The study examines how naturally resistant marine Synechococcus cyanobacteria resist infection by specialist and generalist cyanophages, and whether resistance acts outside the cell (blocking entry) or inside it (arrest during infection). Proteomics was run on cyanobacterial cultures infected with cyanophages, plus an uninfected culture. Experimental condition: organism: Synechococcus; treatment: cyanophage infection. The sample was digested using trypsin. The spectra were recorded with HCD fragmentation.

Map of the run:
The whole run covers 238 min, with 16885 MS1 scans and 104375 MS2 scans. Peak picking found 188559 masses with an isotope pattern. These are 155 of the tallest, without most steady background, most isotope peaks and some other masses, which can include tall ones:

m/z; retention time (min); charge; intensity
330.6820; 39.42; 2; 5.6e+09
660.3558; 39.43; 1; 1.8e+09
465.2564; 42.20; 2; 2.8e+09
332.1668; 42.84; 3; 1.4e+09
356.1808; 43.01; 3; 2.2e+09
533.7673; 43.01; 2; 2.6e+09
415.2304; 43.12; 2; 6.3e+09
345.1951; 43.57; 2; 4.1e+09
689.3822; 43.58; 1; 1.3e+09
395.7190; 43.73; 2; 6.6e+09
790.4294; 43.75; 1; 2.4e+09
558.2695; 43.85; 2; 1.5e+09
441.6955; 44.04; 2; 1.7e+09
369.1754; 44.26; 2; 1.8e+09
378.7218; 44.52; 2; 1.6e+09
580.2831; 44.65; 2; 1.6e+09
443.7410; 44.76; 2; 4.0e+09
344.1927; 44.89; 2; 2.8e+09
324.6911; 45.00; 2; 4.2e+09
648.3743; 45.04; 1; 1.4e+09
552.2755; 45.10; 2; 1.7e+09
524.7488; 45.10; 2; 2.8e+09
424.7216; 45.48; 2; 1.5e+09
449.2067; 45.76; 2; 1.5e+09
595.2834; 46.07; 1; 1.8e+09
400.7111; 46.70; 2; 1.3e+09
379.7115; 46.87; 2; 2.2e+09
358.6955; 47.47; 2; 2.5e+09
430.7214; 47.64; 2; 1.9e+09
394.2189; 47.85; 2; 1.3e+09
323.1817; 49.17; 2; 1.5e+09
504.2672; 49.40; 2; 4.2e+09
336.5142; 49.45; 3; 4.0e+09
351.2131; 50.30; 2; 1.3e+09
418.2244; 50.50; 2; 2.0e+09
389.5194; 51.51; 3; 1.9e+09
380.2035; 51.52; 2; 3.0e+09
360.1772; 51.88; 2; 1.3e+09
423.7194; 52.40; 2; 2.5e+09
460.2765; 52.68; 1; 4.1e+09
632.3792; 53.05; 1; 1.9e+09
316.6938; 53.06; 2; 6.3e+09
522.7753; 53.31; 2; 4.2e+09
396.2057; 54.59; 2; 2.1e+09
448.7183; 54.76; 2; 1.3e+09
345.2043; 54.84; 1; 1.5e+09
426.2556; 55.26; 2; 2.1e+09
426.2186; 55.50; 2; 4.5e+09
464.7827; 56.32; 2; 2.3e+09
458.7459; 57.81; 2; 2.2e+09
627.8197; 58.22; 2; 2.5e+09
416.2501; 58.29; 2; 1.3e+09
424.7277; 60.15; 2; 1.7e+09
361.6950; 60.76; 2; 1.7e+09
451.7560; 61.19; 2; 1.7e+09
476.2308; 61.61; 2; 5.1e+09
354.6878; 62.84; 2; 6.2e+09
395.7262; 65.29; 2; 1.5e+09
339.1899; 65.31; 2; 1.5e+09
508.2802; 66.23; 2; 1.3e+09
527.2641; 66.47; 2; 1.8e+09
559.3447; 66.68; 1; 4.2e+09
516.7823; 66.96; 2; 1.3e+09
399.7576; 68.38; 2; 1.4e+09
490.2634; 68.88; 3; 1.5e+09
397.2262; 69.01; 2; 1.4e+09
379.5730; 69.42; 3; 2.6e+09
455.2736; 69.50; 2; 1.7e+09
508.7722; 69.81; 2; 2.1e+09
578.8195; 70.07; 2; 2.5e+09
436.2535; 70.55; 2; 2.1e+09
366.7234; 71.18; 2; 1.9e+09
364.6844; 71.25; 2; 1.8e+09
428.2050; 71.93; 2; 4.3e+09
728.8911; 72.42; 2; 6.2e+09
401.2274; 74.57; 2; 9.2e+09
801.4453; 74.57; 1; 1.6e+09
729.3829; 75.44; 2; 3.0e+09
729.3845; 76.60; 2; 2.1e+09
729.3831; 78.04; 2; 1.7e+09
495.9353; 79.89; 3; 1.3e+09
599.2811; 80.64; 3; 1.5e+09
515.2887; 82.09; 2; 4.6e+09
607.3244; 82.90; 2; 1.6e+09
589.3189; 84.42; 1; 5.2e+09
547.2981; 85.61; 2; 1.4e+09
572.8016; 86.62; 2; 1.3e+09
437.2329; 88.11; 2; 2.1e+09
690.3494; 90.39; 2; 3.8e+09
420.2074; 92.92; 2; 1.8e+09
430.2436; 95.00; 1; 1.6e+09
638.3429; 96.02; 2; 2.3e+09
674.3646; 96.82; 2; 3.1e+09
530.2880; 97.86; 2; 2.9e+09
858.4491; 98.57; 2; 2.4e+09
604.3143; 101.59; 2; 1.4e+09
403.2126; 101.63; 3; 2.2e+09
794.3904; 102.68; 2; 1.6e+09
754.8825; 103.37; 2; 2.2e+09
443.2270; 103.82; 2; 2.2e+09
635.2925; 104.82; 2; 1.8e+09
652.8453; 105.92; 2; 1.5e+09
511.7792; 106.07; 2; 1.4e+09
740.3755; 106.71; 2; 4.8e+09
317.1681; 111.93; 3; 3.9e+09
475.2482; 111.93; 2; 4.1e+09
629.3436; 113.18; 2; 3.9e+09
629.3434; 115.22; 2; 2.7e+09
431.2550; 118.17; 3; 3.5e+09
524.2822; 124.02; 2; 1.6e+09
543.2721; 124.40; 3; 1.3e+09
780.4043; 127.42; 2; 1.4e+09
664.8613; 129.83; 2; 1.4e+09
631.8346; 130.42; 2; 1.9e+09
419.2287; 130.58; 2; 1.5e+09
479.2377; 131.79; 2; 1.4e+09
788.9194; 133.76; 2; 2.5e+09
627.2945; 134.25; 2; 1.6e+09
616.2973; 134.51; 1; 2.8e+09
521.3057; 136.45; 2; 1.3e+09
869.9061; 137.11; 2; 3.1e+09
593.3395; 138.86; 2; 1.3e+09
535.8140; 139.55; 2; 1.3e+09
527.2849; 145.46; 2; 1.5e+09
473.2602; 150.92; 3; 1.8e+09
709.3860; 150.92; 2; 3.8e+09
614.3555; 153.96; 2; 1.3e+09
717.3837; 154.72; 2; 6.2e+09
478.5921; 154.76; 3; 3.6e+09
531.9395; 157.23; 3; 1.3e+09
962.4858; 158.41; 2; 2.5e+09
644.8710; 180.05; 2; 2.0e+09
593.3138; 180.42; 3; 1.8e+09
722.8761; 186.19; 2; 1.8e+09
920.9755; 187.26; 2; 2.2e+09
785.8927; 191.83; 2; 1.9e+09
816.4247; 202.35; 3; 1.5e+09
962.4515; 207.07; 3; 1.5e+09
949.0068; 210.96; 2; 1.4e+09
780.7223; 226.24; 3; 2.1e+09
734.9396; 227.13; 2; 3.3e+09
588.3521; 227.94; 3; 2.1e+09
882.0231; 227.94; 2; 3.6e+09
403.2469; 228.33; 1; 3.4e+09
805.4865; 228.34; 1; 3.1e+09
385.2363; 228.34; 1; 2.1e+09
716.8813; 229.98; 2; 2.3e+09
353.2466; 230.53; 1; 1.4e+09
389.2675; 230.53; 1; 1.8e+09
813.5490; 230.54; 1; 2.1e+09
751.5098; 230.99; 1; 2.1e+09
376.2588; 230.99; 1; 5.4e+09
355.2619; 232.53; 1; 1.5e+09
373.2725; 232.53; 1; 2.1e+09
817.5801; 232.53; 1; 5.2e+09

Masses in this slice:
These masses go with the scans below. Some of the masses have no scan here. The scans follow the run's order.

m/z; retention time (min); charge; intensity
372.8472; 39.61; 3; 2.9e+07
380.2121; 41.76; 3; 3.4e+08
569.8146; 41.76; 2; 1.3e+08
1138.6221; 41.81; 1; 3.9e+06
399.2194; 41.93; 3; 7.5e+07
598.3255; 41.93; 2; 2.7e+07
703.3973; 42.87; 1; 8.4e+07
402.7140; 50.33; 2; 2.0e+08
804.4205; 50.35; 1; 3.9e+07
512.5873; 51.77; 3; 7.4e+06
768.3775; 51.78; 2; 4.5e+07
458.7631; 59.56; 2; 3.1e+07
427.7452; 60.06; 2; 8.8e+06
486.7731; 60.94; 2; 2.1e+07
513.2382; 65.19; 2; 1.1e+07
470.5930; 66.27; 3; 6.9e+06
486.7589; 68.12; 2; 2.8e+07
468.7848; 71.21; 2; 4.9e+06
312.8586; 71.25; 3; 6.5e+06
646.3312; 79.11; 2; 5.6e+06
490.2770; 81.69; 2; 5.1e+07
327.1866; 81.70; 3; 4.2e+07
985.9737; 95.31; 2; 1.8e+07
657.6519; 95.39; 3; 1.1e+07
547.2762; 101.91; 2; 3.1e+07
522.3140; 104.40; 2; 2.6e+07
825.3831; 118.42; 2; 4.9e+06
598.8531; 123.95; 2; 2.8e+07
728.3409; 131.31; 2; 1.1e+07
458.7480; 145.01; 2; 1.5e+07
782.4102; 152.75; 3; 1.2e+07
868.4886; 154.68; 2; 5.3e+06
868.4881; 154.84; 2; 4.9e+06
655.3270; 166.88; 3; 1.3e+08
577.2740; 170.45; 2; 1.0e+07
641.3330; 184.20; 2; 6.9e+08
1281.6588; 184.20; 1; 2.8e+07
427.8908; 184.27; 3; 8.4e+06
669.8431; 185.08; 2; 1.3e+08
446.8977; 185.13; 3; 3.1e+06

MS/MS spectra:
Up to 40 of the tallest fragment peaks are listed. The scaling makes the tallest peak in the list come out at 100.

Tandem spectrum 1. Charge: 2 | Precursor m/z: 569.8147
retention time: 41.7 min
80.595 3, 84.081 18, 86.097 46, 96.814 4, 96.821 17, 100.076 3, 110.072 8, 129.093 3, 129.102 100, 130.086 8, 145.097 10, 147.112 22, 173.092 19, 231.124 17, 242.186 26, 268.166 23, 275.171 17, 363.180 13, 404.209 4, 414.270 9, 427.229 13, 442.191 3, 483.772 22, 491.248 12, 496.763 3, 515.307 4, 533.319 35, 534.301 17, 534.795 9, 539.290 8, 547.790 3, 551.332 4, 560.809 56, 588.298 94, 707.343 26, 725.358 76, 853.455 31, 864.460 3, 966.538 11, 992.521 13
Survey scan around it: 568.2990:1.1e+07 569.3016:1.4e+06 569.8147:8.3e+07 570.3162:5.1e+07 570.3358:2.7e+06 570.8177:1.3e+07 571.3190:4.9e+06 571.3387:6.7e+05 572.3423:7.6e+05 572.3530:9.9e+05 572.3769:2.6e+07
Sequence: ATIKHPSEGAK - very strong, 99%
Peak identities: 84.081 is immonium K-NH3, 86.097 is immonium L/I, 110.072 is immonium H, 129.102 is y1-H2O, 130.086 is y1-NH3, 145.097 is a2, 147.112 is y1, 173.092 is b2, 242.186 is int(IK), 268.166 is b3-H2O, 275.171 is y3, 363.180 is y7(2+), 404.209 is y4, 414.270 is b4, 427.229 is y8(2+), 442.191 is int(PSEGA), 483.772 is y9(2+), 491.248 is y5, 496.763 is b10(2+), 533.319 is b5-H2O, 534.301 is y10(2+), 551.332 is b5, 560.809 is p-H2O(2+), 588.298 is y6, 707.343 is y7-H2O, 725.358 is y7, 853.455 is y8, 864.460 is b8, 966.538 is y9, 992.521 is b10

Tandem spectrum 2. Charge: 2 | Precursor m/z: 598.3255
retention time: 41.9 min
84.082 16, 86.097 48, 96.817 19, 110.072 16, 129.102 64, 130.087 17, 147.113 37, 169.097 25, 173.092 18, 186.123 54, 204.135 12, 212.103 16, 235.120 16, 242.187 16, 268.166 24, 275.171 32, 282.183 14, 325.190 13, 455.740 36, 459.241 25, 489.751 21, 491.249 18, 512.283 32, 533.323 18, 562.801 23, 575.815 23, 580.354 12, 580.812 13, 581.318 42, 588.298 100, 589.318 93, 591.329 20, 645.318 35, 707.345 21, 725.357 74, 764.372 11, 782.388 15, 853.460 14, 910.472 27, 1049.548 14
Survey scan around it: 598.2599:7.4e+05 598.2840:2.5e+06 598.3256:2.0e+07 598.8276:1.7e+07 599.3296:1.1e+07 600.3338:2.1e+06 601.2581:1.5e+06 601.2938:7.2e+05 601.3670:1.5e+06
Compared with scan 1, this peptide measures about 57.02 Da heavier. Recurring here: scan 1's b2, y1, y3, y5, y6 and y7. Moved by the same mass, divided by the ion's charge: scan 1's y8 to 910.472, y8(2+) to 455.740, y9(2+) to 512.283, y10(2+) to 562.801.
Sequence: ATIK(cam)HPSEGAK - weak, 50%; or ATIKH(cam)PSEGAK - very weak, 20%
Peak identities (best match): 84.082 is immonium K-NH3, 86.097 is immonium L/I, 110.072 is immonium H, 129.102 is y1-H2O, 130.087 is y1-NH3, 147.113 is y1, 173.092 is b2, 235.120 is int(HP), 268.166 is b3-H2O, 275.171 is y3, 455.740 is y8(2+), 489.751 is b9(2+), 491.249 is y5, 512.283 is y9(2+), 533.323 is int(IK(cam)HP), 562.801 is y10(2+), 588.298 is y6, 589.318 is p-H2O(2+), 591.329 is b5-NH3, 707.345 is y7-H2O, 725.357 is y7, 910.472 is y8

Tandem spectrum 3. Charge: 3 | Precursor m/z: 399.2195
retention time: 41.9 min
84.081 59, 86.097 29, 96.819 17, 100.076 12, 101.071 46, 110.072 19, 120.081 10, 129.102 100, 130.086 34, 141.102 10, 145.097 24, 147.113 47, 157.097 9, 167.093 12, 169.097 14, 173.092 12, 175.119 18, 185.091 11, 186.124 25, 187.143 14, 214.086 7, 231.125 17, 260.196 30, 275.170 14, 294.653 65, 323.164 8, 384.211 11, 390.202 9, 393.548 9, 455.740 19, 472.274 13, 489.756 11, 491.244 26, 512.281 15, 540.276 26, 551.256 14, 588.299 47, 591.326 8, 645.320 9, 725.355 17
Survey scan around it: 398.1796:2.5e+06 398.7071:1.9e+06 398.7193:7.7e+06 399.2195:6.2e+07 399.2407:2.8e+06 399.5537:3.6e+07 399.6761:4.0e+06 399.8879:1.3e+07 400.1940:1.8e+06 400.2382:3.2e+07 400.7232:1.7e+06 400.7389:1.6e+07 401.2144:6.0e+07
Relative to scan 1, this peptide measures about 57.02 Da heavier. The peaks in common include scan 1's b2, y1, y3, y5, y6 and y7. Shifted by that mass, divided by the ion's charge: that scan's y8(2+) to 455.740, y9(2+) to 512.281.
Sequence: ATIK(cam)HPSEGAK - strong, 85%
Peak identities: 84.081 is immonium K-NH3, 86.097 is immonium L/I, 110.072 is immonium H, 129.102 is y1-H2O, 130.086 is y1-NH3, 145.097 is a2, 147.113 is y1, 157.097 is int(PS-CO), 173.092 is b2, 185.091 is int(PS), 275.170 is y3, 294.653 is y6(2+), 455.740 is y8(2+), 489.756 is b9(2+), 491.244 is y5, 512.281 is y9(2+), 588.299 is y6, 591.326 is b5-NH3, 725.355 is y7

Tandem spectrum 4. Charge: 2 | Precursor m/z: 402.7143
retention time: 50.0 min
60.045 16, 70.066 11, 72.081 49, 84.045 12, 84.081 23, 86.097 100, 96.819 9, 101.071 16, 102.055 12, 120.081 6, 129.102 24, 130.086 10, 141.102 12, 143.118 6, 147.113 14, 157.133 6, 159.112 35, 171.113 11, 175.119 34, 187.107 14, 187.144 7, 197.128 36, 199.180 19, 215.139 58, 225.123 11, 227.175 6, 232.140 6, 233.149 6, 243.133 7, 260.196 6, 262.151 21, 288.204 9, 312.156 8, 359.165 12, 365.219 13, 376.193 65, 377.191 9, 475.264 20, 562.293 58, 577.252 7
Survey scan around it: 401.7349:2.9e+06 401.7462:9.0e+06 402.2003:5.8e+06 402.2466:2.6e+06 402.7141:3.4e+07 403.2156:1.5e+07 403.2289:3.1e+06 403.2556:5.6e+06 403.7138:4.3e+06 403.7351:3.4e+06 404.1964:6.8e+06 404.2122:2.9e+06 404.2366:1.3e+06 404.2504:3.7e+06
Sequence: ELSVNSR - strong, 95%
Peak identities: 60.045 is immonium S, 72.081 is immonium V, 84.045 is immonium E-H2O, 86.097 is immonium L/I, 102.055 is a1, 159.112 is int(SV-CO), 175.119 is y1, 187.107 is int(SV), 215.139 is a2, 225.123 is b2-H2O, 243.133 is b2, 262.151 is y2, 312.156 is b3-H2O, 359.165 is y3-NH3, 376.193 is y3, 475.264 is y4, 562.293 is y5

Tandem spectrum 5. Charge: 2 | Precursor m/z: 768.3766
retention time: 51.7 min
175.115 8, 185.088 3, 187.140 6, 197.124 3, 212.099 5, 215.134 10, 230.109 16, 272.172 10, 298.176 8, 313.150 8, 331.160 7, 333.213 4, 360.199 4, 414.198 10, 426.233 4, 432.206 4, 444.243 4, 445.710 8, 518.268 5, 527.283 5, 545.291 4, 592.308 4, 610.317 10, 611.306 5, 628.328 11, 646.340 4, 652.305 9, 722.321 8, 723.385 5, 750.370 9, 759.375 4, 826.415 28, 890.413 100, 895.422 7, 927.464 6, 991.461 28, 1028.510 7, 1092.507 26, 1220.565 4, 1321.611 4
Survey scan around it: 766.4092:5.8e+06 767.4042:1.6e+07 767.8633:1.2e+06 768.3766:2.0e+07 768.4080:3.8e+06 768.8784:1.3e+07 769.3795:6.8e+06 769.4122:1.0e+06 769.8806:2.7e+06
Sequence: LTTQTTPAGM(ox)SAANR - very strong, 99%
Peak identities: 298.176 is b3-H2O, 313.150 is int(TTQ-H2O), 331.160 is int(TTQ), 360.199 is y3, 426.233 is b4-H2O, 432.206 is int(TTQT), 444.243 is b4, 445.710 is y9(2+), 518.268 is y5, 527.283 is b5-H2O, 545.291 is b5, 628.328 is b6-H2O, 646.340 is b6, 652.305 is y13-H2O(2+), 722.321 is y7, 759.375 is p-H2O(2+), 826.415 is y9-CH4SO, 890.413 is y9, 927.464 is y10-CH4SO, 991.461 is y10, 1028.510 is y11-CH4SO, 1092.507 is y11, 1220.565 is y12, 1321.611 is y13

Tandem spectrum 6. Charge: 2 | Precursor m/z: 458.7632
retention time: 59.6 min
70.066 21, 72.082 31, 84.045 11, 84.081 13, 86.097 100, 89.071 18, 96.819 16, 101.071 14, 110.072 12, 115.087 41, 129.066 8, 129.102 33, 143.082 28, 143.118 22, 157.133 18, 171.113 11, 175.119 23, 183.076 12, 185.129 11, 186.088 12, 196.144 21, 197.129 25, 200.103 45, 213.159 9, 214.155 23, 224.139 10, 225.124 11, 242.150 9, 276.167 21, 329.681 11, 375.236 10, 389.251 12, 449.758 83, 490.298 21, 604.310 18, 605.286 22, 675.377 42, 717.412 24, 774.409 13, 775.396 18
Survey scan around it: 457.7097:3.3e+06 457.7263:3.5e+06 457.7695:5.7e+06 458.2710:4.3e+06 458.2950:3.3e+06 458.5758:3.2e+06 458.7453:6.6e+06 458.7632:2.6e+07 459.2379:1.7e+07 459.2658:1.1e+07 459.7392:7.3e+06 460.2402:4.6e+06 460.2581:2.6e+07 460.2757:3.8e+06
Sequence: QLGQTLTR - very strong, 99%
Peak identities: 84.045 is immonium Q-NH3, 86.097 is immonium L/I, 101.071 is a1, 143.118 is int(LG-CO), 171.113 is int(LG), 175.119 is y1, 186.088 is int(GQ), 214.155 is a2, 224.139 is b2-H2O, 225.124 is b2-NH3, 242.150 is b2, 276.167 is y2, 329.681 is y6-NH3(2+), 389.251 is y3, 449.758 is p-H2O(2+), 490.298 is y4, 675.377 is y6

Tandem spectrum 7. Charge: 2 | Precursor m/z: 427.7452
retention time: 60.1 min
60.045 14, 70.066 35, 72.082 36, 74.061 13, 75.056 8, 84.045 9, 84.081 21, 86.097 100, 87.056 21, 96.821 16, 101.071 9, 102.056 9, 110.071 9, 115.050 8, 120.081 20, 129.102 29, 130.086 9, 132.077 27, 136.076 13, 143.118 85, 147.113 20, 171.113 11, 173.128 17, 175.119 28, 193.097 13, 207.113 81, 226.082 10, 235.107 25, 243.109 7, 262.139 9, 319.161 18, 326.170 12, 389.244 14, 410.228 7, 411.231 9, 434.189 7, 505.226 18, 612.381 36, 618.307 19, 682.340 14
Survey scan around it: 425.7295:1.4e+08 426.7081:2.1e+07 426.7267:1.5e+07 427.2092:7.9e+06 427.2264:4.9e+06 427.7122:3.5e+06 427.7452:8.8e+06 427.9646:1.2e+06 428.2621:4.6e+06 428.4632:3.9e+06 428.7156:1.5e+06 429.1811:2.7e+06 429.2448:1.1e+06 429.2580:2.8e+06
Sequence: NQPNLIR - moderate, 65%
Peak identities: 70.066 is immonium P, 84.045 is immonium Q-NH3, 86.097 is immonium L/I, 87.056 is a1, 101.071 is immonium Q, 175.119 is y1, 226.082 is b2-NH3, 243.109 is b2, 612.381 is y5

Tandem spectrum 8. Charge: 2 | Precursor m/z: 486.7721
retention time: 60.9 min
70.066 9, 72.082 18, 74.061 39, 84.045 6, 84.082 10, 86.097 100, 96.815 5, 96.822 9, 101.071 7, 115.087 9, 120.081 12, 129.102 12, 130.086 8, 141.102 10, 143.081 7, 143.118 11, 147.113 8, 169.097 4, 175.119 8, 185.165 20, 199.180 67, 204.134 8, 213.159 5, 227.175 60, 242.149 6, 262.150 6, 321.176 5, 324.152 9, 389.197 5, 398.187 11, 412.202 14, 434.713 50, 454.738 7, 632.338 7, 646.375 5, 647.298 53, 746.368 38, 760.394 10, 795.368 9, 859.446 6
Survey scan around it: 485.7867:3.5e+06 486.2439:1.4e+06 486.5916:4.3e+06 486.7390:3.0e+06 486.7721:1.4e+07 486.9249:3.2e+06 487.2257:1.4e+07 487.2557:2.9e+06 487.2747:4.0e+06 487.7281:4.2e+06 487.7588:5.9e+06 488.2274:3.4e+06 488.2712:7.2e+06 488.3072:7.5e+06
Sequence: IIVPNDSSK - very strong, 99%
Peak identities: 70.066 is immonium P, 72.082 is immonium V, 84.082 is immonium K-NH3, 86.097 is immonium L/I, 129.102 is y1-H2O, 130.086 is y1-NH3, 147.113 is y1, 185.165 is int(IV-CO), 199.180 is a2, 213.159 is int(IV), 227.175 is b2, 321.176 is y3, 324.152 is y6(2+), 647.298 is y6, 746.368 is y7, 859.446 is y8

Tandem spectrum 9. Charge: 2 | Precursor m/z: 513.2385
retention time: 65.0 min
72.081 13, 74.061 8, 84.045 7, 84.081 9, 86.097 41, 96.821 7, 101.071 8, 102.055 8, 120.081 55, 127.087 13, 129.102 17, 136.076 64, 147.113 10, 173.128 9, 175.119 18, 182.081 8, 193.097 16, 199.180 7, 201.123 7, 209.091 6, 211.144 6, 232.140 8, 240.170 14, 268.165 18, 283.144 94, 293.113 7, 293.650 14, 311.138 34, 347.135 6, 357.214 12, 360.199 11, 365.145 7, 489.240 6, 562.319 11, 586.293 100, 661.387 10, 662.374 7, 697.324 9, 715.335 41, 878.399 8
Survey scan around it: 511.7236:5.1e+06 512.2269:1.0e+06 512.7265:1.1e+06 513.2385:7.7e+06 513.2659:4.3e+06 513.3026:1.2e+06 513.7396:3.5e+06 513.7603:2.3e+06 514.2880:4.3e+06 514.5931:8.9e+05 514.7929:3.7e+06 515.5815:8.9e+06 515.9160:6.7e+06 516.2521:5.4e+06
Sequence: FYEPEQGR - very strong, 99%
Peak identities: 84.045 is immonium E-H2O, 101.071 is immonium Q, 102.055 is immonium E, 120.081 is immonium F, 136.076 is immonium Y, 175.119 is y1, 232.140 is y2, 283.144 is a2, 293.113 is int(YE), 293.650 is y5(2+), 311.138 is b2, 360.199 is y3, 489.240 is y4, 586.293 is y5, 697.324 is y6-H2O, 715.335 is y6, 878.399 is y7

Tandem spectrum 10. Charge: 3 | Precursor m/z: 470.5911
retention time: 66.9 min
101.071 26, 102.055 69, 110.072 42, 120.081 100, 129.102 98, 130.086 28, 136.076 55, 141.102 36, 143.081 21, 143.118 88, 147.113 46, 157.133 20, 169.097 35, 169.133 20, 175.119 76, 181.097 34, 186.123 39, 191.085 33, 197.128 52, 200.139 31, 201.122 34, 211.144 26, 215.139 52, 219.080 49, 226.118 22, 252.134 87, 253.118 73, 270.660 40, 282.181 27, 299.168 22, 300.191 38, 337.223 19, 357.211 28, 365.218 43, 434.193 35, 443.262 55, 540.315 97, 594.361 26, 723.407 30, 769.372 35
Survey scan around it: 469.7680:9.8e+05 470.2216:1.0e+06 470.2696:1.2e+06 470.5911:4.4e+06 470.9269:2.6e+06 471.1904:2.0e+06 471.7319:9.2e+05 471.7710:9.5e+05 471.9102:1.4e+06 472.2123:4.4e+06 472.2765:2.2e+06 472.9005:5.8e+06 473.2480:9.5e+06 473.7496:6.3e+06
Sequence: (cam)-EILKAEEPPQAK - very weak, 20%; or EILK(cam)AEEPPQAK - very weak, 15%
Peak identities (best match): 101.071 is immonium Q, 102.055 is immonium E, 129.102 is y1-H2O, 130.086 is y1-NH3, 147.113 is y1, 200.139 is y2-H2O, 201.122 is y2-NH3, 270.660 is y5(2+), 443.262 is y4, 540.315 is y5, 594.361 is b5-H2O, 723.407 is b6-H2O

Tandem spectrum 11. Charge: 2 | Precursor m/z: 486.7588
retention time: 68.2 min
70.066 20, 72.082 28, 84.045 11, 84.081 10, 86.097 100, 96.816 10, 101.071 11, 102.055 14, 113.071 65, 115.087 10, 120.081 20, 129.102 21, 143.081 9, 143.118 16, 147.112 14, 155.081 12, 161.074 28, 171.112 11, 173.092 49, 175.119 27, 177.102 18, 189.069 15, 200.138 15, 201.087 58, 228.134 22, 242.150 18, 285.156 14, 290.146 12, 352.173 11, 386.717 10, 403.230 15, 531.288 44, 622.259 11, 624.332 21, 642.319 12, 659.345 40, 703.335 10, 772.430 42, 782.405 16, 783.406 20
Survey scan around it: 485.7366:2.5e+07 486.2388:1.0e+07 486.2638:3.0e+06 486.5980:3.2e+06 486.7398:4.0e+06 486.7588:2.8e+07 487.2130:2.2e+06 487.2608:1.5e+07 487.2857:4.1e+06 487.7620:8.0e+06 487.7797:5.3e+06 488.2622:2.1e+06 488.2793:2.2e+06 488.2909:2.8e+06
Sequence: AELQQLDR - very strong, 99%
Peak identities: 84.045 is immonium E-H2O, 86.097 is immonium L/I, 101.071 is immonium Q, 102.055 is immonium E, 173.092 is a2, 175.119 is y1, 201.087 is b2, 242.150 is int(LQ), 290.146 is y2, 386.717 is y6(2+), 403.230 is y3, 531.288 is y4, 642.319 is y5-NH3, 659.345 is y5, 772.430 is y6

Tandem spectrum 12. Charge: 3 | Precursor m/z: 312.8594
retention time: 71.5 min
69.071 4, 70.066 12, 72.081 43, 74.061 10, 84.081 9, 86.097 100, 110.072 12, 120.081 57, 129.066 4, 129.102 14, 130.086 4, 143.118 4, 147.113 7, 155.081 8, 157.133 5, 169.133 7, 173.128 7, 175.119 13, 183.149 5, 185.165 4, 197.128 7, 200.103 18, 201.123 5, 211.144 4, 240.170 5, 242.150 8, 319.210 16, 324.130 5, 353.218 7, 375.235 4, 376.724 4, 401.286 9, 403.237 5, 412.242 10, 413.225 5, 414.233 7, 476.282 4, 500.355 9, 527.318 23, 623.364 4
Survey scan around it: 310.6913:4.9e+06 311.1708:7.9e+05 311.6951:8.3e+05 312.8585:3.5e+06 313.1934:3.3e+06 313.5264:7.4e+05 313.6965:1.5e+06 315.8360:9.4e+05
Sequence: IADHVLLR - very strong, 99%
Peak identities: 72.081 is immonium V, 86.097 is immonium L/I, 110.072 is immonium H, 157.133 is a2, 175.119 is y1, 319.210 is y5(2+), 324.130 is int(ADH), 376.724 is y6(2+), 401.286 is y3, 403.237 is y7-H2O(2+), 412.242 is y7(2+), 500.355 is y4

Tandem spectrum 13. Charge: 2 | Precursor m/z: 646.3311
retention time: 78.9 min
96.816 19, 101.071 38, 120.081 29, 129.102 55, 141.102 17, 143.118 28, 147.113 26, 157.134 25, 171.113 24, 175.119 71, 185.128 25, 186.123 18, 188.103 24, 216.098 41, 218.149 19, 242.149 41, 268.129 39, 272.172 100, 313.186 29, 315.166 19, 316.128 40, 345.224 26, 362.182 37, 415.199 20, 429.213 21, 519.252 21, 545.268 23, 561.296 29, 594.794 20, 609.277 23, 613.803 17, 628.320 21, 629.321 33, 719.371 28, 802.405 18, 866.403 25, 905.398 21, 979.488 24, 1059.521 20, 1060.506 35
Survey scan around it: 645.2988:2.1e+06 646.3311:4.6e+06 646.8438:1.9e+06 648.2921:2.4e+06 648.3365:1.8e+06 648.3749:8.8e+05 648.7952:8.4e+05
Sequence: LAQLM(ox)TVQSER - weak, 40%; or TLWMDLADLGR at M+1 - very weak, 25%
Peak identities (best match): 101.071 is immonium Q, 157.134 is a2, 175.119 is y1, 185.128 is b2, 313.186 is b3, 315.166 is int(VQS), 519.252 is y4, 545.268 is y9-H2O(2+), 719.371 is y6, 802.405 is y7-CH4SO, 866.403 is y7, 979.488 is y8

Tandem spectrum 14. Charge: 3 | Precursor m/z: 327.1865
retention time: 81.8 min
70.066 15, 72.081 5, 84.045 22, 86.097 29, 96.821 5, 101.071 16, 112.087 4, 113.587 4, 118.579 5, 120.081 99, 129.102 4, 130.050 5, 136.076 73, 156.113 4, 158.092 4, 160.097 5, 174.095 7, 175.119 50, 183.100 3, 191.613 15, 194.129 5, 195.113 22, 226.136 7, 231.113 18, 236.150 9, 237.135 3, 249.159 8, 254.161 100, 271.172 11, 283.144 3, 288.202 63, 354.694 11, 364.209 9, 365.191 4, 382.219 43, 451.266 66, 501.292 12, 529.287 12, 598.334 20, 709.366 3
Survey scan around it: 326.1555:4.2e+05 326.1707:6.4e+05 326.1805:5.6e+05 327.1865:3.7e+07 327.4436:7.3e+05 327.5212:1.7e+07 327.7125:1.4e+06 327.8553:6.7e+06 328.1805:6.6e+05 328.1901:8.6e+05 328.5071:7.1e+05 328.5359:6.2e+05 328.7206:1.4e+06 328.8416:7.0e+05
Sequence: RPQFYIR - very strong, 98%
Peak identities: 70.066 is immonium P, 84.045 is immonium Q-NH3, 86.097 is immonium L/I, 101.071 is immonium Q, 112.087 is immonium R-NH3, 118.579 is b2-H2O(2+), 120.081 is immonium F, 136.076 is immonium Y, 158.092 is y1-NH3, 175.119 is y1, 183.100 is b3-NH3(2+), 191.613 is b3(2+), 226.136 is y3(2+), 236.150 is b2-H2O, 237.135 is b2-NH3, 254.161 is b2, 271.172 is y2-NH3, 288.202 is y2, 364.209 is b3-H2O, 365.191 is b3-NH3, 382.219 is b3, 451.266 is y3, 501.292 is a4, 529.287 is b4, 598.334 is y4, 709.366 is y5-NH3

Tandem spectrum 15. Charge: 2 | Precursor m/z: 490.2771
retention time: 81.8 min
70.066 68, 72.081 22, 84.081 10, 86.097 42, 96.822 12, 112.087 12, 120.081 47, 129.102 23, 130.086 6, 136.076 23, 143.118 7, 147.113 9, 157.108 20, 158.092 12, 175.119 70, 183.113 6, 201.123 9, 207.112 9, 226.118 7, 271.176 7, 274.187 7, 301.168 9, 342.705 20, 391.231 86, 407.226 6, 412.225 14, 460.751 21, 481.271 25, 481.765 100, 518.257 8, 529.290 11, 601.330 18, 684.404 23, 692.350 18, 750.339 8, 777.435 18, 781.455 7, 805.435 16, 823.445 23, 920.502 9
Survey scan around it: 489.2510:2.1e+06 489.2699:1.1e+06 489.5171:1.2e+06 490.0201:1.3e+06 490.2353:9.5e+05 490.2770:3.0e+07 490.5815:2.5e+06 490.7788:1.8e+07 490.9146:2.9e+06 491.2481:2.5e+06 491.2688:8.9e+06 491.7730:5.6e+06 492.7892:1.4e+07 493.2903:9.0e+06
Sequence: RPQFYIR - strong, 90%
Peak identities: 70.066 is immonium P, 86.097 is immonium L/I, 112.087 is immonium R-NH3, 120.081 is immonium F, 136.076 is immonium Y, 157.108 is y1-H2O, 158.092 is y1-NH3, 175.119 is y1, 226.118 is int(PQ), 271.176 is y2-NH3, 412.225 is y6(2+), 481.271 is p-H2O(2+), 481.765 is p-NH3(2+), 529.290 is b4, 692.350 is b5, 777.435 is a6, 805.435 is b6, 823.445 is y6

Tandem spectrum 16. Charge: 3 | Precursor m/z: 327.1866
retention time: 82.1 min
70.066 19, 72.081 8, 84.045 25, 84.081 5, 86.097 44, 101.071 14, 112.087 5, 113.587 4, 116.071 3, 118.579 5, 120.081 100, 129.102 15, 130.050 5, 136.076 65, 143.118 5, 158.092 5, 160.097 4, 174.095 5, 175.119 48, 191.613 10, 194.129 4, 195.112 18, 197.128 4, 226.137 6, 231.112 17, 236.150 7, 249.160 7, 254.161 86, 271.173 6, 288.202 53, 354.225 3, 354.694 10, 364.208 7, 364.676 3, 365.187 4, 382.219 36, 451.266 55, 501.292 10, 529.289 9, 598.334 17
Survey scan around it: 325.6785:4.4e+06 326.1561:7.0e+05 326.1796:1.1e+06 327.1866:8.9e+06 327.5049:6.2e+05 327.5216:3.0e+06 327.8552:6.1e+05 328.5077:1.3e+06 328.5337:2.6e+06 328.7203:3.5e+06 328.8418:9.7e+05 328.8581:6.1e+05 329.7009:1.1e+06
The same precursor as scan 14 and at about the same time. Recurring here: that scan's b3, b3(2+), b4, y1, y2, y3, y3(2+) and y4.
Sequence: RPQFYIR - strong, 95%
Peak identities: 70.066 is immonium P, 84.045 is immonium Q-NH3, 86.097 is immonium L/I, 101.071 is immonium Q, 112.087 is immonium R-NH3, 118.579 is b2-H2O(2+), 120.081 is immonium F, 136.076 is immonium Y, 158.092 is y1-NH3, 175.119 is y1, 191.613 is b3(2+), 226.137 is y3(2+), 236.150 is b2-H2O, 254.161 is b2, 271.173 is y2-NH3, 288.202 is y2, 354.225 is a3, 364.208 is b3-H2O, 382.219 is b3, 451.266 is y3, 501.292 is a4, 529.289 is b4, 598.334 is y4

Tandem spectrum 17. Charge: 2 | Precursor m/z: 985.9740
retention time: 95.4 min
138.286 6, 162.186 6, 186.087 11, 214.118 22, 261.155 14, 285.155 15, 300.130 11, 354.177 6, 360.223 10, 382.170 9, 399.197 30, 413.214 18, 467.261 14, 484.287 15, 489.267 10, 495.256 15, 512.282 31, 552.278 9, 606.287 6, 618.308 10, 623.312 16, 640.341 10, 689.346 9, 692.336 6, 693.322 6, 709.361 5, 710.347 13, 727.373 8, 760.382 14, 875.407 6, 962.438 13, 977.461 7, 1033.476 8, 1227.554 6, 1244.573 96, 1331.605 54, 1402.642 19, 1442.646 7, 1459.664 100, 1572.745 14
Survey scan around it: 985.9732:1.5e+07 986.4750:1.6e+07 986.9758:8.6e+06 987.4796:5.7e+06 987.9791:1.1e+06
Sequence: VNANIGASPNASDAAEEVNK - very strong, 98%
Peak identities: 186.087 is int(NA), 214.118 is b2, 261.155 is y2, 285.155 is b3, 300.130 is int(NAN), 360.223 is y3, 382.170 is b4-NH3, 399.197 is b4, 413.214 is int(NANI), 484.287 is a5, 489.267 is y4, 495.256 is b5-NH3, 512.282 is b5, 552.278 is b6-NH3, 618.308 is y5, 623.312 is b7-NH3, 640.341 is b7, 689.346 is y6, 709.361 is b8-H2O, 710.347 is b8-NH3, 727.373 is b8, 760.382 is y7, 875.407 is y8, 962.438 is y9, 977.461 is p-NH3(2+), 1033.476 is y10, 1227.554 is y12-NH3, 1244.573 is y12, 1331.605 is y13, 1402.642 is y14, 1442.646 is y15-NH3, 1459.664 is y15, 1572.745 is y16

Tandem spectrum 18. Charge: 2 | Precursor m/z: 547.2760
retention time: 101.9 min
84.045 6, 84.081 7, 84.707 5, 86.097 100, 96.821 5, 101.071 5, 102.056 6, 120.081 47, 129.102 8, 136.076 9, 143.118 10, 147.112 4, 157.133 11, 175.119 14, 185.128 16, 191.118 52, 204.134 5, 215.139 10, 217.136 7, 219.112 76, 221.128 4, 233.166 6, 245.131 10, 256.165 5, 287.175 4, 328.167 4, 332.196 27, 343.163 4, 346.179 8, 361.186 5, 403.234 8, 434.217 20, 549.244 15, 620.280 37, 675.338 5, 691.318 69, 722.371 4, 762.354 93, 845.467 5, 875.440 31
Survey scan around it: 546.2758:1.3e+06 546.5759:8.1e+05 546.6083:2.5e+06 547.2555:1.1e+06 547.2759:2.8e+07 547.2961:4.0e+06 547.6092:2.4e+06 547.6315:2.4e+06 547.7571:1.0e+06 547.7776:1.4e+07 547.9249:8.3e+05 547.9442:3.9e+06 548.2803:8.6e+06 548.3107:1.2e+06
Sequence: AFIAAADVC(cam)R - very strong, 99%
Peak identities: 86.097 is immonium L/I, 120.081 is immonium F, 157.133 is int(IA-CO), 175.119 is y1, 185.128 is int(IA), 191.118 is a2, 219.112 is b2, 256.165 is int(IAA), 332.196 is b3, 403.234 is b4, 434.217 is y3, 549.244 is y4, 620.280 is y5, 691.318 is y6, 762.354 is y7, 875.440 is y8

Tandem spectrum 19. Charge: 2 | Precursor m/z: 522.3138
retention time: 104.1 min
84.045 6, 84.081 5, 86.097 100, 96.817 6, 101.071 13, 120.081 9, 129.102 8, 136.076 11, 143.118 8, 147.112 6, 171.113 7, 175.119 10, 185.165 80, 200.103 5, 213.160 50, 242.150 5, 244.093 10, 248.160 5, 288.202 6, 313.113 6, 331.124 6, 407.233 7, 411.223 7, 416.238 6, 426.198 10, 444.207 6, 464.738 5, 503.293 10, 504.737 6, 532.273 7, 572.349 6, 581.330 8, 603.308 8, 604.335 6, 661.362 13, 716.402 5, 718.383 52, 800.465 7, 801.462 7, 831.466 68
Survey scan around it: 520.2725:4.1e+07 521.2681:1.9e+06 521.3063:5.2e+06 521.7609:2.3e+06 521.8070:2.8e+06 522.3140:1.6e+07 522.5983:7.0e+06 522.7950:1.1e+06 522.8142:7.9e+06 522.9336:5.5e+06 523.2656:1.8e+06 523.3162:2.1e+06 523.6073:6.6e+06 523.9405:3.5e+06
Sequence: LVLGGTGTLGR - very strong, 99%
Peak identities: 86.097 is immonium L/I, 143.118 is int(LG-CO), 171.113 is int(LG), 175.119 is y1, 185.165 is a2, 213.160 is b2, 407.233 is y9-H2O(2+), 416.238 is y9(2+), 503.293 is y5, 604.335 is y6, 661.362 is y7, 718.383 is y8, 831.466 is y9

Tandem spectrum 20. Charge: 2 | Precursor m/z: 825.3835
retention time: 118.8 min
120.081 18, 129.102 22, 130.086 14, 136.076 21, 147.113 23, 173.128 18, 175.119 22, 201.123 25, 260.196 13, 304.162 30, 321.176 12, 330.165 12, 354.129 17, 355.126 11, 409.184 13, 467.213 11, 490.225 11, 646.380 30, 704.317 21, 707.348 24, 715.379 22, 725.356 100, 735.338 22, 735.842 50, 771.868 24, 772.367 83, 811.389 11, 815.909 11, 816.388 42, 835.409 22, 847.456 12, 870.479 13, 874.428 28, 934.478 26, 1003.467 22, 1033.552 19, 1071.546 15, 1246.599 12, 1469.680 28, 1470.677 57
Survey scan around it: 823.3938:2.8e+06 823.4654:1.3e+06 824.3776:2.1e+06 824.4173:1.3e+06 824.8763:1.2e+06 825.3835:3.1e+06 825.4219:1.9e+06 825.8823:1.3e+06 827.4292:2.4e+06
Sequence: EAGDAC(cam)FNKYAYLK - weak, 60%
Peak identities: 120.081 is immonium F, 129.102 is y1-H2O, 130.086 is y1-NH3, 136.076 is immonium Y, 147.113 is y1, 260.196 is y2, 355.126 is b4-H2O, 725.356 is y12(2+), 816.388 is p-H2O(2+)

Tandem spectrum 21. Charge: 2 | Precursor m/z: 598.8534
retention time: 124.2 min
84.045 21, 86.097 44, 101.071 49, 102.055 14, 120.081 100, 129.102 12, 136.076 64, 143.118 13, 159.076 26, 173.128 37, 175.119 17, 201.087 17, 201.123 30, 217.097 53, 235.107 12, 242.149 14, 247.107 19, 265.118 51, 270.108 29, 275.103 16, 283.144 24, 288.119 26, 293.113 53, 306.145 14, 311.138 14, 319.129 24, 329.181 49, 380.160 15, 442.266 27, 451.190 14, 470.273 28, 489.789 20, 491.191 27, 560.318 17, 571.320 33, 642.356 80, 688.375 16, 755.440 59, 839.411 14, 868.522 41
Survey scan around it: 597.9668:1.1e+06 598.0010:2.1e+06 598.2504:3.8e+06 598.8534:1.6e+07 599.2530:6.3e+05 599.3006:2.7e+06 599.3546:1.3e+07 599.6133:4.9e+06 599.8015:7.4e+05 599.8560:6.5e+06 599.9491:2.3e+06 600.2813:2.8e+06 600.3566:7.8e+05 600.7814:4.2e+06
Sequence: SLQLIATPTPR - very strong, 99%
Peak identities: 84.045 is immonium Q-NH3, 86.097 is immonium L/I, 101.071 is immonium Q, 173.128 is a2, 175.119 is y1, 201.123 is b2, 329.181 is b3, 442.266 is b4, 470.273 is y4, 489.789 is y9-H2O(2+), 571.320 is y5, 642.356 is y6, 755.440 is y7, 868.522 is y8

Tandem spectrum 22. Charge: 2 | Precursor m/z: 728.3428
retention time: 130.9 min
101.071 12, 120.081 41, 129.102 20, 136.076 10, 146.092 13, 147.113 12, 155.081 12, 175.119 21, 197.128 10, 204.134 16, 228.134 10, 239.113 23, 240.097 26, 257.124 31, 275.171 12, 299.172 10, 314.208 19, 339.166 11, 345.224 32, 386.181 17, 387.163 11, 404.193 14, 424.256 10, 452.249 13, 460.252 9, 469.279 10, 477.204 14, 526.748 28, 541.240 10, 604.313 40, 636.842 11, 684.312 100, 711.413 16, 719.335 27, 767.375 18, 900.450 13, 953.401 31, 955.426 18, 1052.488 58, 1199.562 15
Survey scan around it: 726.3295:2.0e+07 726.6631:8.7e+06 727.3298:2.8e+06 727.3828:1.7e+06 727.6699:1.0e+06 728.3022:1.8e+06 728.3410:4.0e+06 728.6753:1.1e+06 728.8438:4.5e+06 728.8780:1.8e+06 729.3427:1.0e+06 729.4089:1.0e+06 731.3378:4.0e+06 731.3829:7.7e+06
Sequence: QQFPGMYPTMAGK - very strong, 99%
Peak identities: 101.071 is a1, 120.081 is immonium F, 129.102 is y1-H2O, 136.076 is immonium Y, 147.113 is y1, 155.081 is int(PG), 204.134 is y2, 239.113 is b2-H2O, 240.097 is b2-NH3, 257.124 is b2, 275.171 is y3, 386.181 is b3-H2O, 387.163 is b3-NH3, 404.193 is b3, 526.748 is y10(2+), 541.240 is b5-NH3, 604.313 is y6, 719.335 is p-H2O(2+), 767.375 is y7, 1052.488 is y10, 1199.562 is y11

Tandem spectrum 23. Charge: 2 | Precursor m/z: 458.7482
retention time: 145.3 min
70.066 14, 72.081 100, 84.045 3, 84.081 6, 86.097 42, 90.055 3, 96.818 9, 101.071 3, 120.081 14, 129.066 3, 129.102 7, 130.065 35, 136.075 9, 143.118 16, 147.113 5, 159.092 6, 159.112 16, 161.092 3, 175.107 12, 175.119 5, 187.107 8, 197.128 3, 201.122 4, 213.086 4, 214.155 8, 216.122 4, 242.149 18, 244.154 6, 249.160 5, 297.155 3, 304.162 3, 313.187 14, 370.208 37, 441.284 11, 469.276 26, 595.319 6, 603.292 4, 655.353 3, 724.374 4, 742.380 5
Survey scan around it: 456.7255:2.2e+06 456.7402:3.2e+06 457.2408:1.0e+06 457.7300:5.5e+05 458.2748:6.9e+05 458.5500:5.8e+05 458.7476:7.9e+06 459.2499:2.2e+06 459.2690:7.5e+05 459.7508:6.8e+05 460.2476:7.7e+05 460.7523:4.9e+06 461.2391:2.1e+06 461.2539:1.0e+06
Sequence: (cam)-IAAGVWSVG - moderate, 75%
Peak identities: 72.081 is immonium V, 86.097 is immonium L/I, 101.071 is int(AG-CO), 129.066 is int(AG), 143.118 is a1, 159.092 is immonium W, 159.112 is int(SV-CO), 175.107 is y2, 187.107 is int(SV), 214.155 is a2, 242.149 is b2, 313.187 is b3, 370.208 is b4, 441.284 is a5, 469.276 is b5, 655.353 is b6, 724.374 is b7-H2O, 742.380 is b7

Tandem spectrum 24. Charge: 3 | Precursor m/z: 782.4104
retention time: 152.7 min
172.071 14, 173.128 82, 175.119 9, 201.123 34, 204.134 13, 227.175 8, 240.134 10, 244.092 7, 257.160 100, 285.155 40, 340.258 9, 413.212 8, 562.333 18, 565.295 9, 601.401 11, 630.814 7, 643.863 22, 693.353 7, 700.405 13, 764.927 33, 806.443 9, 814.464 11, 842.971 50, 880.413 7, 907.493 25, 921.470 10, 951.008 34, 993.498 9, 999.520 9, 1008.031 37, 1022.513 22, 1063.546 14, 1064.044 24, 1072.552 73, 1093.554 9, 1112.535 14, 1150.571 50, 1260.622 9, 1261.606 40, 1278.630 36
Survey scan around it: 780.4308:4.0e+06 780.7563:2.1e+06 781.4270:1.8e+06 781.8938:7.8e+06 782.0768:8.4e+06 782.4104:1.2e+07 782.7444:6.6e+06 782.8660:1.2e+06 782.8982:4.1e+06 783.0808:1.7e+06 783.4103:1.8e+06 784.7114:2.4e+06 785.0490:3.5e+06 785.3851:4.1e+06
Sequence: TVENSEGVEIYPGRPDLVTLR at M+1 - very strong, 99%
Peak identities: 173.128 is a2, 175.119 is y1, 201.123 is b2, 244.092 is int(EN), 562.333 is y10(2+), 601.401 is y5, 643.863 is y11(2+), 700.405 is y12(2+), 764.927 is y13(2+), 814.464 is y14(2+), 842.971 is y15(2+), 907.493 is y16(2+), 951.008 is y17(2+), 999.520 is y18-NH3(2+), 1008.031 is y18(2+), 1063.546 is y19-H2O(2+), 1064.044 is y19-NH3(2+), 1072.552 is y19(2+)

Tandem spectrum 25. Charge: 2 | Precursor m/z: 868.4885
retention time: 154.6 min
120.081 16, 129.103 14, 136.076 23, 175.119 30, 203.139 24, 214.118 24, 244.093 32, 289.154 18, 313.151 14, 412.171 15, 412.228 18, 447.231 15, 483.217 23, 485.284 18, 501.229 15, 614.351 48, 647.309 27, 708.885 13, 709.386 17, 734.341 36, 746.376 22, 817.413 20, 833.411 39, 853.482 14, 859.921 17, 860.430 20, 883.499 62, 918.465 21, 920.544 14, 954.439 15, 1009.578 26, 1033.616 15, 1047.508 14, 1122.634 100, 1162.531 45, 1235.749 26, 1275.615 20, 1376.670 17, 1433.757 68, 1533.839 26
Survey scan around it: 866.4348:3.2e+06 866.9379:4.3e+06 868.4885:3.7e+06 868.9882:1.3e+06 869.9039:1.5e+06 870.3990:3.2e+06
Sequence: DGAASVLIRPAAPGTGVIA - strong, 90%
Peak identities: 203.139 is y2, 244.093 is b3, 313.151 is int(PGTG), 483.217 is b6-H2O, 501.229 is b6, 614.351 is y7, 708.885 is b16-H2O(2+), 709.386 is b8-H2O, 853.482 is y10, 883.499 is b9, 1009.578 is y11, 1122.634 is b12, 1235.749 is y13, 1533.839 is b17

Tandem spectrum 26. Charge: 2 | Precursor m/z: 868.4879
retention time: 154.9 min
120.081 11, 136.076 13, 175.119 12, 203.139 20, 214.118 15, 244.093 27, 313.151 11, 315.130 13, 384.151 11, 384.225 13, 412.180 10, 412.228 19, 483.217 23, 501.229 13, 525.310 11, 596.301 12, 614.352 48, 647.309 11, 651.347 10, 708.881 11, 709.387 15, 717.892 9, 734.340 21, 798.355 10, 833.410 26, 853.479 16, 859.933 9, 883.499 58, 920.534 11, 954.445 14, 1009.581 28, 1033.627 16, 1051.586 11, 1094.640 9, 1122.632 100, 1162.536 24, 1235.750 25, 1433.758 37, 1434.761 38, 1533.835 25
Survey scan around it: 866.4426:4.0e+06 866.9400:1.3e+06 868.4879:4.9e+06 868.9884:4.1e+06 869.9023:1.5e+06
Same precursor as scan 25 and at about the same time. The peaks in common include scan 25's b9, b12, b17, y2, y7, y10, y11 and y13.
Sequence: DGAASVLIRPAAPGTGVIA - very strong, 99%
Peak identities: 203.139 is y2, 244.093 is b3, 313.151 is int(PGTG), 315.130 is b4, 384.151 is b5-H2O, 483.217 is b6-H2O, 501.229 is b6, 596.301 is b7-H2O, 614.352 is y7, 708.881 is b16-H2O(2+), 709.387 is b8-H2O, 717.892 is b16(2+), 853.479 is y10, 883.499 is b9, 1009.581 is y11, 1051.586 is b11, 1122.632 is b12, 1235.750 is y13, 1434.761 is b16, 1533.835 is b17

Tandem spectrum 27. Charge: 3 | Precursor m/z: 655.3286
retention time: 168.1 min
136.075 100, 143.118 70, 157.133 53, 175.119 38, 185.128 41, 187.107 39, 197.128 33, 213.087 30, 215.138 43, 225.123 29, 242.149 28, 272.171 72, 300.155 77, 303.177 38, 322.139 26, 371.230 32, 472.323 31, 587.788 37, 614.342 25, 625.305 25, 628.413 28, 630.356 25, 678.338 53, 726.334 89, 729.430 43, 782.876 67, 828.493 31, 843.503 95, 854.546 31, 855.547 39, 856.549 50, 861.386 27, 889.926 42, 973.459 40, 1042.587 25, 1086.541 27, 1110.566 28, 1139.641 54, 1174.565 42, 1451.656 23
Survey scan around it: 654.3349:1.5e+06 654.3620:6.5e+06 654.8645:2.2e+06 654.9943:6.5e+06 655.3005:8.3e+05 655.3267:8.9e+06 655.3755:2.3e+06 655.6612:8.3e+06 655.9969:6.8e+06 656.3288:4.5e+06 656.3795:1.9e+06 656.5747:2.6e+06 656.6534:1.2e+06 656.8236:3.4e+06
Sequence: LQSIGYQPDGNLWM(ox)VAR - strong, 90%
Peak identities: 136.075 is immonium Y, 175.119 is y1, 225.123 is b2-NH3, 242.149 is b2, 587.788 is y10(2+), 614.342 is y5-CH4SO, 678.338 is y5, 1110.566 is y10-CH4SO, 1174.565 is y10

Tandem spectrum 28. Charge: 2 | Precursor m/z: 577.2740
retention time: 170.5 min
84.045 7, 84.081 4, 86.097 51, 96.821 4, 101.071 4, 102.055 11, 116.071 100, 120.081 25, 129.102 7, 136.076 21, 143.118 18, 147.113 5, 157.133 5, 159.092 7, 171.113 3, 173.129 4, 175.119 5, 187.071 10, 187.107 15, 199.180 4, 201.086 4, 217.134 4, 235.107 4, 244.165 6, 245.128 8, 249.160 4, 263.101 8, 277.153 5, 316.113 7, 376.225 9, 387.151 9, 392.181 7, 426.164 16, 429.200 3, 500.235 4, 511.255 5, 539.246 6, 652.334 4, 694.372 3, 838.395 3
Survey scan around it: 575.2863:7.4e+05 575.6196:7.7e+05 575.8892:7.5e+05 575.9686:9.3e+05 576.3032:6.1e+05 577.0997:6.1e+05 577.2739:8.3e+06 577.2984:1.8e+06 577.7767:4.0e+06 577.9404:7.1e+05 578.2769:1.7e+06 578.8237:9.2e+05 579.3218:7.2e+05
Sequence: FDYLLGEEAP - very strong, 99%
Peak identities: 84.045 is immonium E-H2O, 86.097 is immonium L/I, 102.055 is immonium E, 116.071 is y1, 120.081 is immonium F, 136.076 is immonium Y, 143.118 is int(LG-CO), 171.113 is int(LG), 187.071 is int(GE), 187.107 is y2, 201.086 is int(EA), 235.107 is a2, 249.160 is int(YL-CO), 263.101 is b2, 277.153 is int(YL), 316.113 is int(GEE), 387.151 is int(GEEA), 392.181 is int(DYL), 426.164 is b3, 429.200 is int(LGEE), 511.255 is a4, 539.246 is b4, 652.334 is b5, 838.395 is b7

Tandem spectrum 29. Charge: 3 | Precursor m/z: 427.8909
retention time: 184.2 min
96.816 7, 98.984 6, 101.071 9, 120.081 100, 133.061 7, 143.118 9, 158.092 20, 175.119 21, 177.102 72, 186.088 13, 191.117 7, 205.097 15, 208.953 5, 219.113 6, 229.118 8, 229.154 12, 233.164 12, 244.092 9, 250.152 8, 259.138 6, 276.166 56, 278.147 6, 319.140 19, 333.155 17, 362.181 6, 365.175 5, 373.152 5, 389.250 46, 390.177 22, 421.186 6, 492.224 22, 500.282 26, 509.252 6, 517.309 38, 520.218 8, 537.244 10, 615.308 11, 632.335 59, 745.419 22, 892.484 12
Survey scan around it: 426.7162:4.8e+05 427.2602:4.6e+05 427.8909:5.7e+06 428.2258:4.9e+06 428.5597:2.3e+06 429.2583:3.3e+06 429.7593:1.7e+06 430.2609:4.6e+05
Sequence: GFNAFIDQITR - very strong, 99%
Peak identities: 101.071 is immonium Q, 120.081 is immonium F, 158.092 is y1-NH3, 175.119 is y1, 177.102 is a2, 186.088 is int(NA), 191.117 is int(AF-CO), 205.097 is b2, 219.113 is int(AF), 229.118 is int(ID), 244.092 is int(DQ), 250.152 is y4-H2O(2+), 259.138 is y2-NH3, 276.166 is y2, 319.140 is b3, 333.155 is int(FNA), 362.181 is a4, 373.152 is b4-NH3, 389.250 is y3, 390.177 is b4, 500.282 is y4-NH3, 509.252 is a5, 517.309 is y4, 520.218 is b5-NH3, 537.244 is b5, 615.308 is y5-NH3, 632.335 is y5, 745.419 is y6, 892.484 is y7

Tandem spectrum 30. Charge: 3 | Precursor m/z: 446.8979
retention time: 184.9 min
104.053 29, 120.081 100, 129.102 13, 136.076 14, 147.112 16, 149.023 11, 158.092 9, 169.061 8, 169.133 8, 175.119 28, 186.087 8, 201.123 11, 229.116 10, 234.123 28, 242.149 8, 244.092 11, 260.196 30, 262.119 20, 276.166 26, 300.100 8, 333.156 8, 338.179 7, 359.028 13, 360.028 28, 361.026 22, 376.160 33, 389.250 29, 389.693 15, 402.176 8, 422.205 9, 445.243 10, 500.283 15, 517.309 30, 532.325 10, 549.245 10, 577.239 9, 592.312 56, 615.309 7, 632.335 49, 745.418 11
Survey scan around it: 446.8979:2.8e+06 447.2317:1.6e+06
Compared with scan 29, the neutral mass is about 57.02 Da heavier. Recurring here: scan 29's y1, y2, y3, y4, y5 and y6. Shifted by that mass: that scan's b2 to 262.119, b3 to 376.160.
Sequence: (cam)-GFNAFIDQITR - moderate, 70%
Peak identities: 120.081 is immonium F, 158.092 is y1-NH3, 175.119 is y1, 186.087 is int(NA), 201.123 is int(ID-CO), 229.116 is int(ID), 234.123 is a2, 242.149 is int(QI), 244.092 is int(DQ), 262.119 is b2, 276.166 is y2, 333.156 is int(FNA), 376.160 is b3, 389.250 is y3, 500.283 is y4-NH3, 517.309 is y4, 577.239 is b5-NH3, 615.309 is y5-NH3, 632.335 is y5, 745.418 is y6

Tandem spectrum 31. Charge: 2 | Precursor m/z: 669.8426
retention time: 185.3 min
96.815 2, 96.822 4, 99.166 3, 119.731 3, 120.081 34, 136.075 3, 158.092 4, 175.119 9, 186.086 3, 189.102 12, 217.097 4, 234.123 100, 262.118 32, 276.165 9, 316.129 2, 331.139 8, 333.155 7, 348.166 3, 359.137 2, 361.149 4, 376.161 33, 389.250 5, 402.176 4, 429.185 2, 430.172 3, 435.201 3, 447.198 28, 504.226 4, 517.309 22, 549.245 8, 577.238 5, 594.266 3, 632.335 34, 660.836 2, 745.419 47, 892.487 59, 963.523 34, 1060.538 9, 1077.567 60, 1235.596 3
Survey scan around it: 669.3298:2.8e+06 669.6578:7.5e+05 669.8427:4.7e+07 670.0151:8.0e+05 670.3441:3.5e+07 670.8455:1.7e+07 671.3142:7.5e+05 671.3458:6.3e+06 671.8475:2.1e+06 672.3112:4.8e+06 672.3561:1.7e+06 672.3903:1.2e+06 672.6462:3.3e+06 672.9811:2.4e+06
Sequence: (cam)-GFNAFIDQITR - very weak, 30%
Peak identities: 120.081 is immonium F, 158.092 is y1-NH3, 175.119 is y1, 186.086 is int(NA), 234.123 is a2, 262.118 is b2, 276.165 is y2, 333.155 is int(FNA), 348.166 is a3, 359.137 is b3-NH3, 376.161 is b3, 389.250 is y3, 429.185 is b4-H2O, 430.172 is b4-NH3, 447.198 is b4, 517.309 is y4, 577.238 is b5-NH3, 594.266 is b5, 632.335 is y5, 660.836 is p-H2O(2+), 745.419 is y6, 892.487 is y7, 963.523 is y8, 1060.538 is y9-NH3, 1077.567 is y9

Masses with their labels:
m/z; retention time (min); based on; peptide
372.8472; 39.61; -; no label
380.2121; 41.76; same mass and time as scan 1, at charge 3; ATIKHPSEGAK
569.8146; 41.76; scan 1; ATIKHPSEGAK
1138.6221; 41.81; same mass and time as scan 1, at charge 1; ATIKHPSEGAK
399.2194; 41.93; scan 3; ATIK(cam)HPSEGAK
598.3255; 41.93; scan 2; ATIK(cam)HPSEGAK (uncertain)
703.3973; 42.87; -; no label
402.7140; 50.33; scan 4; ELSVNSR
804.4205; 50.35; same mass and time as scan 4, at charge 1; ELSVNSR
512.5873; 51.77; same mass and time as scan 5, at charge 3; LTTQTTPAGM(ox)SAANR
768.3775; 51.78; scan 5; LTTQTTPAGM(ox)SAANR
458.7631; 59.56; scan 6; QLGQTLTR
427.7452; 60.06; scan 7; NQPNLIR (uncertain)
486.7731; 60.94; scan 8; IIVPNDSSK
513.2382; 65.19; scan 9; FYEPEQGR
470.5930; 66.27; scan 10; (cam)-EILKAEEPPQAK (only a guess)
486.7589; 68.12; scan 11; AELQQLDR
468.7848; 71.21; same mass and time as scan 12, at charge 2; IADHVLLR
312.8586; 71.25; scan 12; IADHVLLR
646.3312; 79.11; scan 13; LAQLM(ox)TVQSER (only a guess)
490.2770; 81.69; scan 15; RPQFYIR
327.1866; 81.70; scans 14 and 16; RPQFYIR
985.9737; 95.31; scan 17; VNANIGASPNASDAAEEVNK
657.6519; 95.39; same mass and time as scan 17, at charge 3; VNANIGASPNASDAAEEVNK
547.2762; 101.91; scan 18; AFIAAADVC(cam)R
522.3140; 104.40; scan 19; LVLGGTGTLGR
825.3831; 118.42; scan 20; EAGDAC(cam)FNKYAYLK (uncertain)
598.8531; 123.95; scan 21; SLQLIATPTPR
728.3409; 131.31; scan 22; QQFPGMYPTMAGK
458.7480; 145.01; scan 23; (cam)-IAAGVWSVG (uncertain)
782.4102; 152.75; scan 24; TVENSEGVEIYPGRPDLVTLR at M+1
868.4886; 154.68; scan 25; DGAASVLIRPAAPGTGVIA
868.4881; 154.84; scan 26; DGAASVLIRPAAPGTGVIA
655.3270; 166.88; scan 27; LQSIGYQPDGNLWM(ox)VAR
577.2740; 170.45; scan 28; FDYLLGEEAP
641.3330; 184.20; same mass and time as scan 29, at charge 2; GFNAFIDQITR
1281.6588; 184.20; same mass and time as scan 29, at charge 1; GFNAFIDQITR
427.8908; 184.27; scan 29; GFNAFIDQITR
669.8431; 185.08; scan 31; (cam)-GFNAFIDQITR (only a guess)
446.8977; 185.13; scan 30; (cam)-GFNAFIDQITR (uncertain)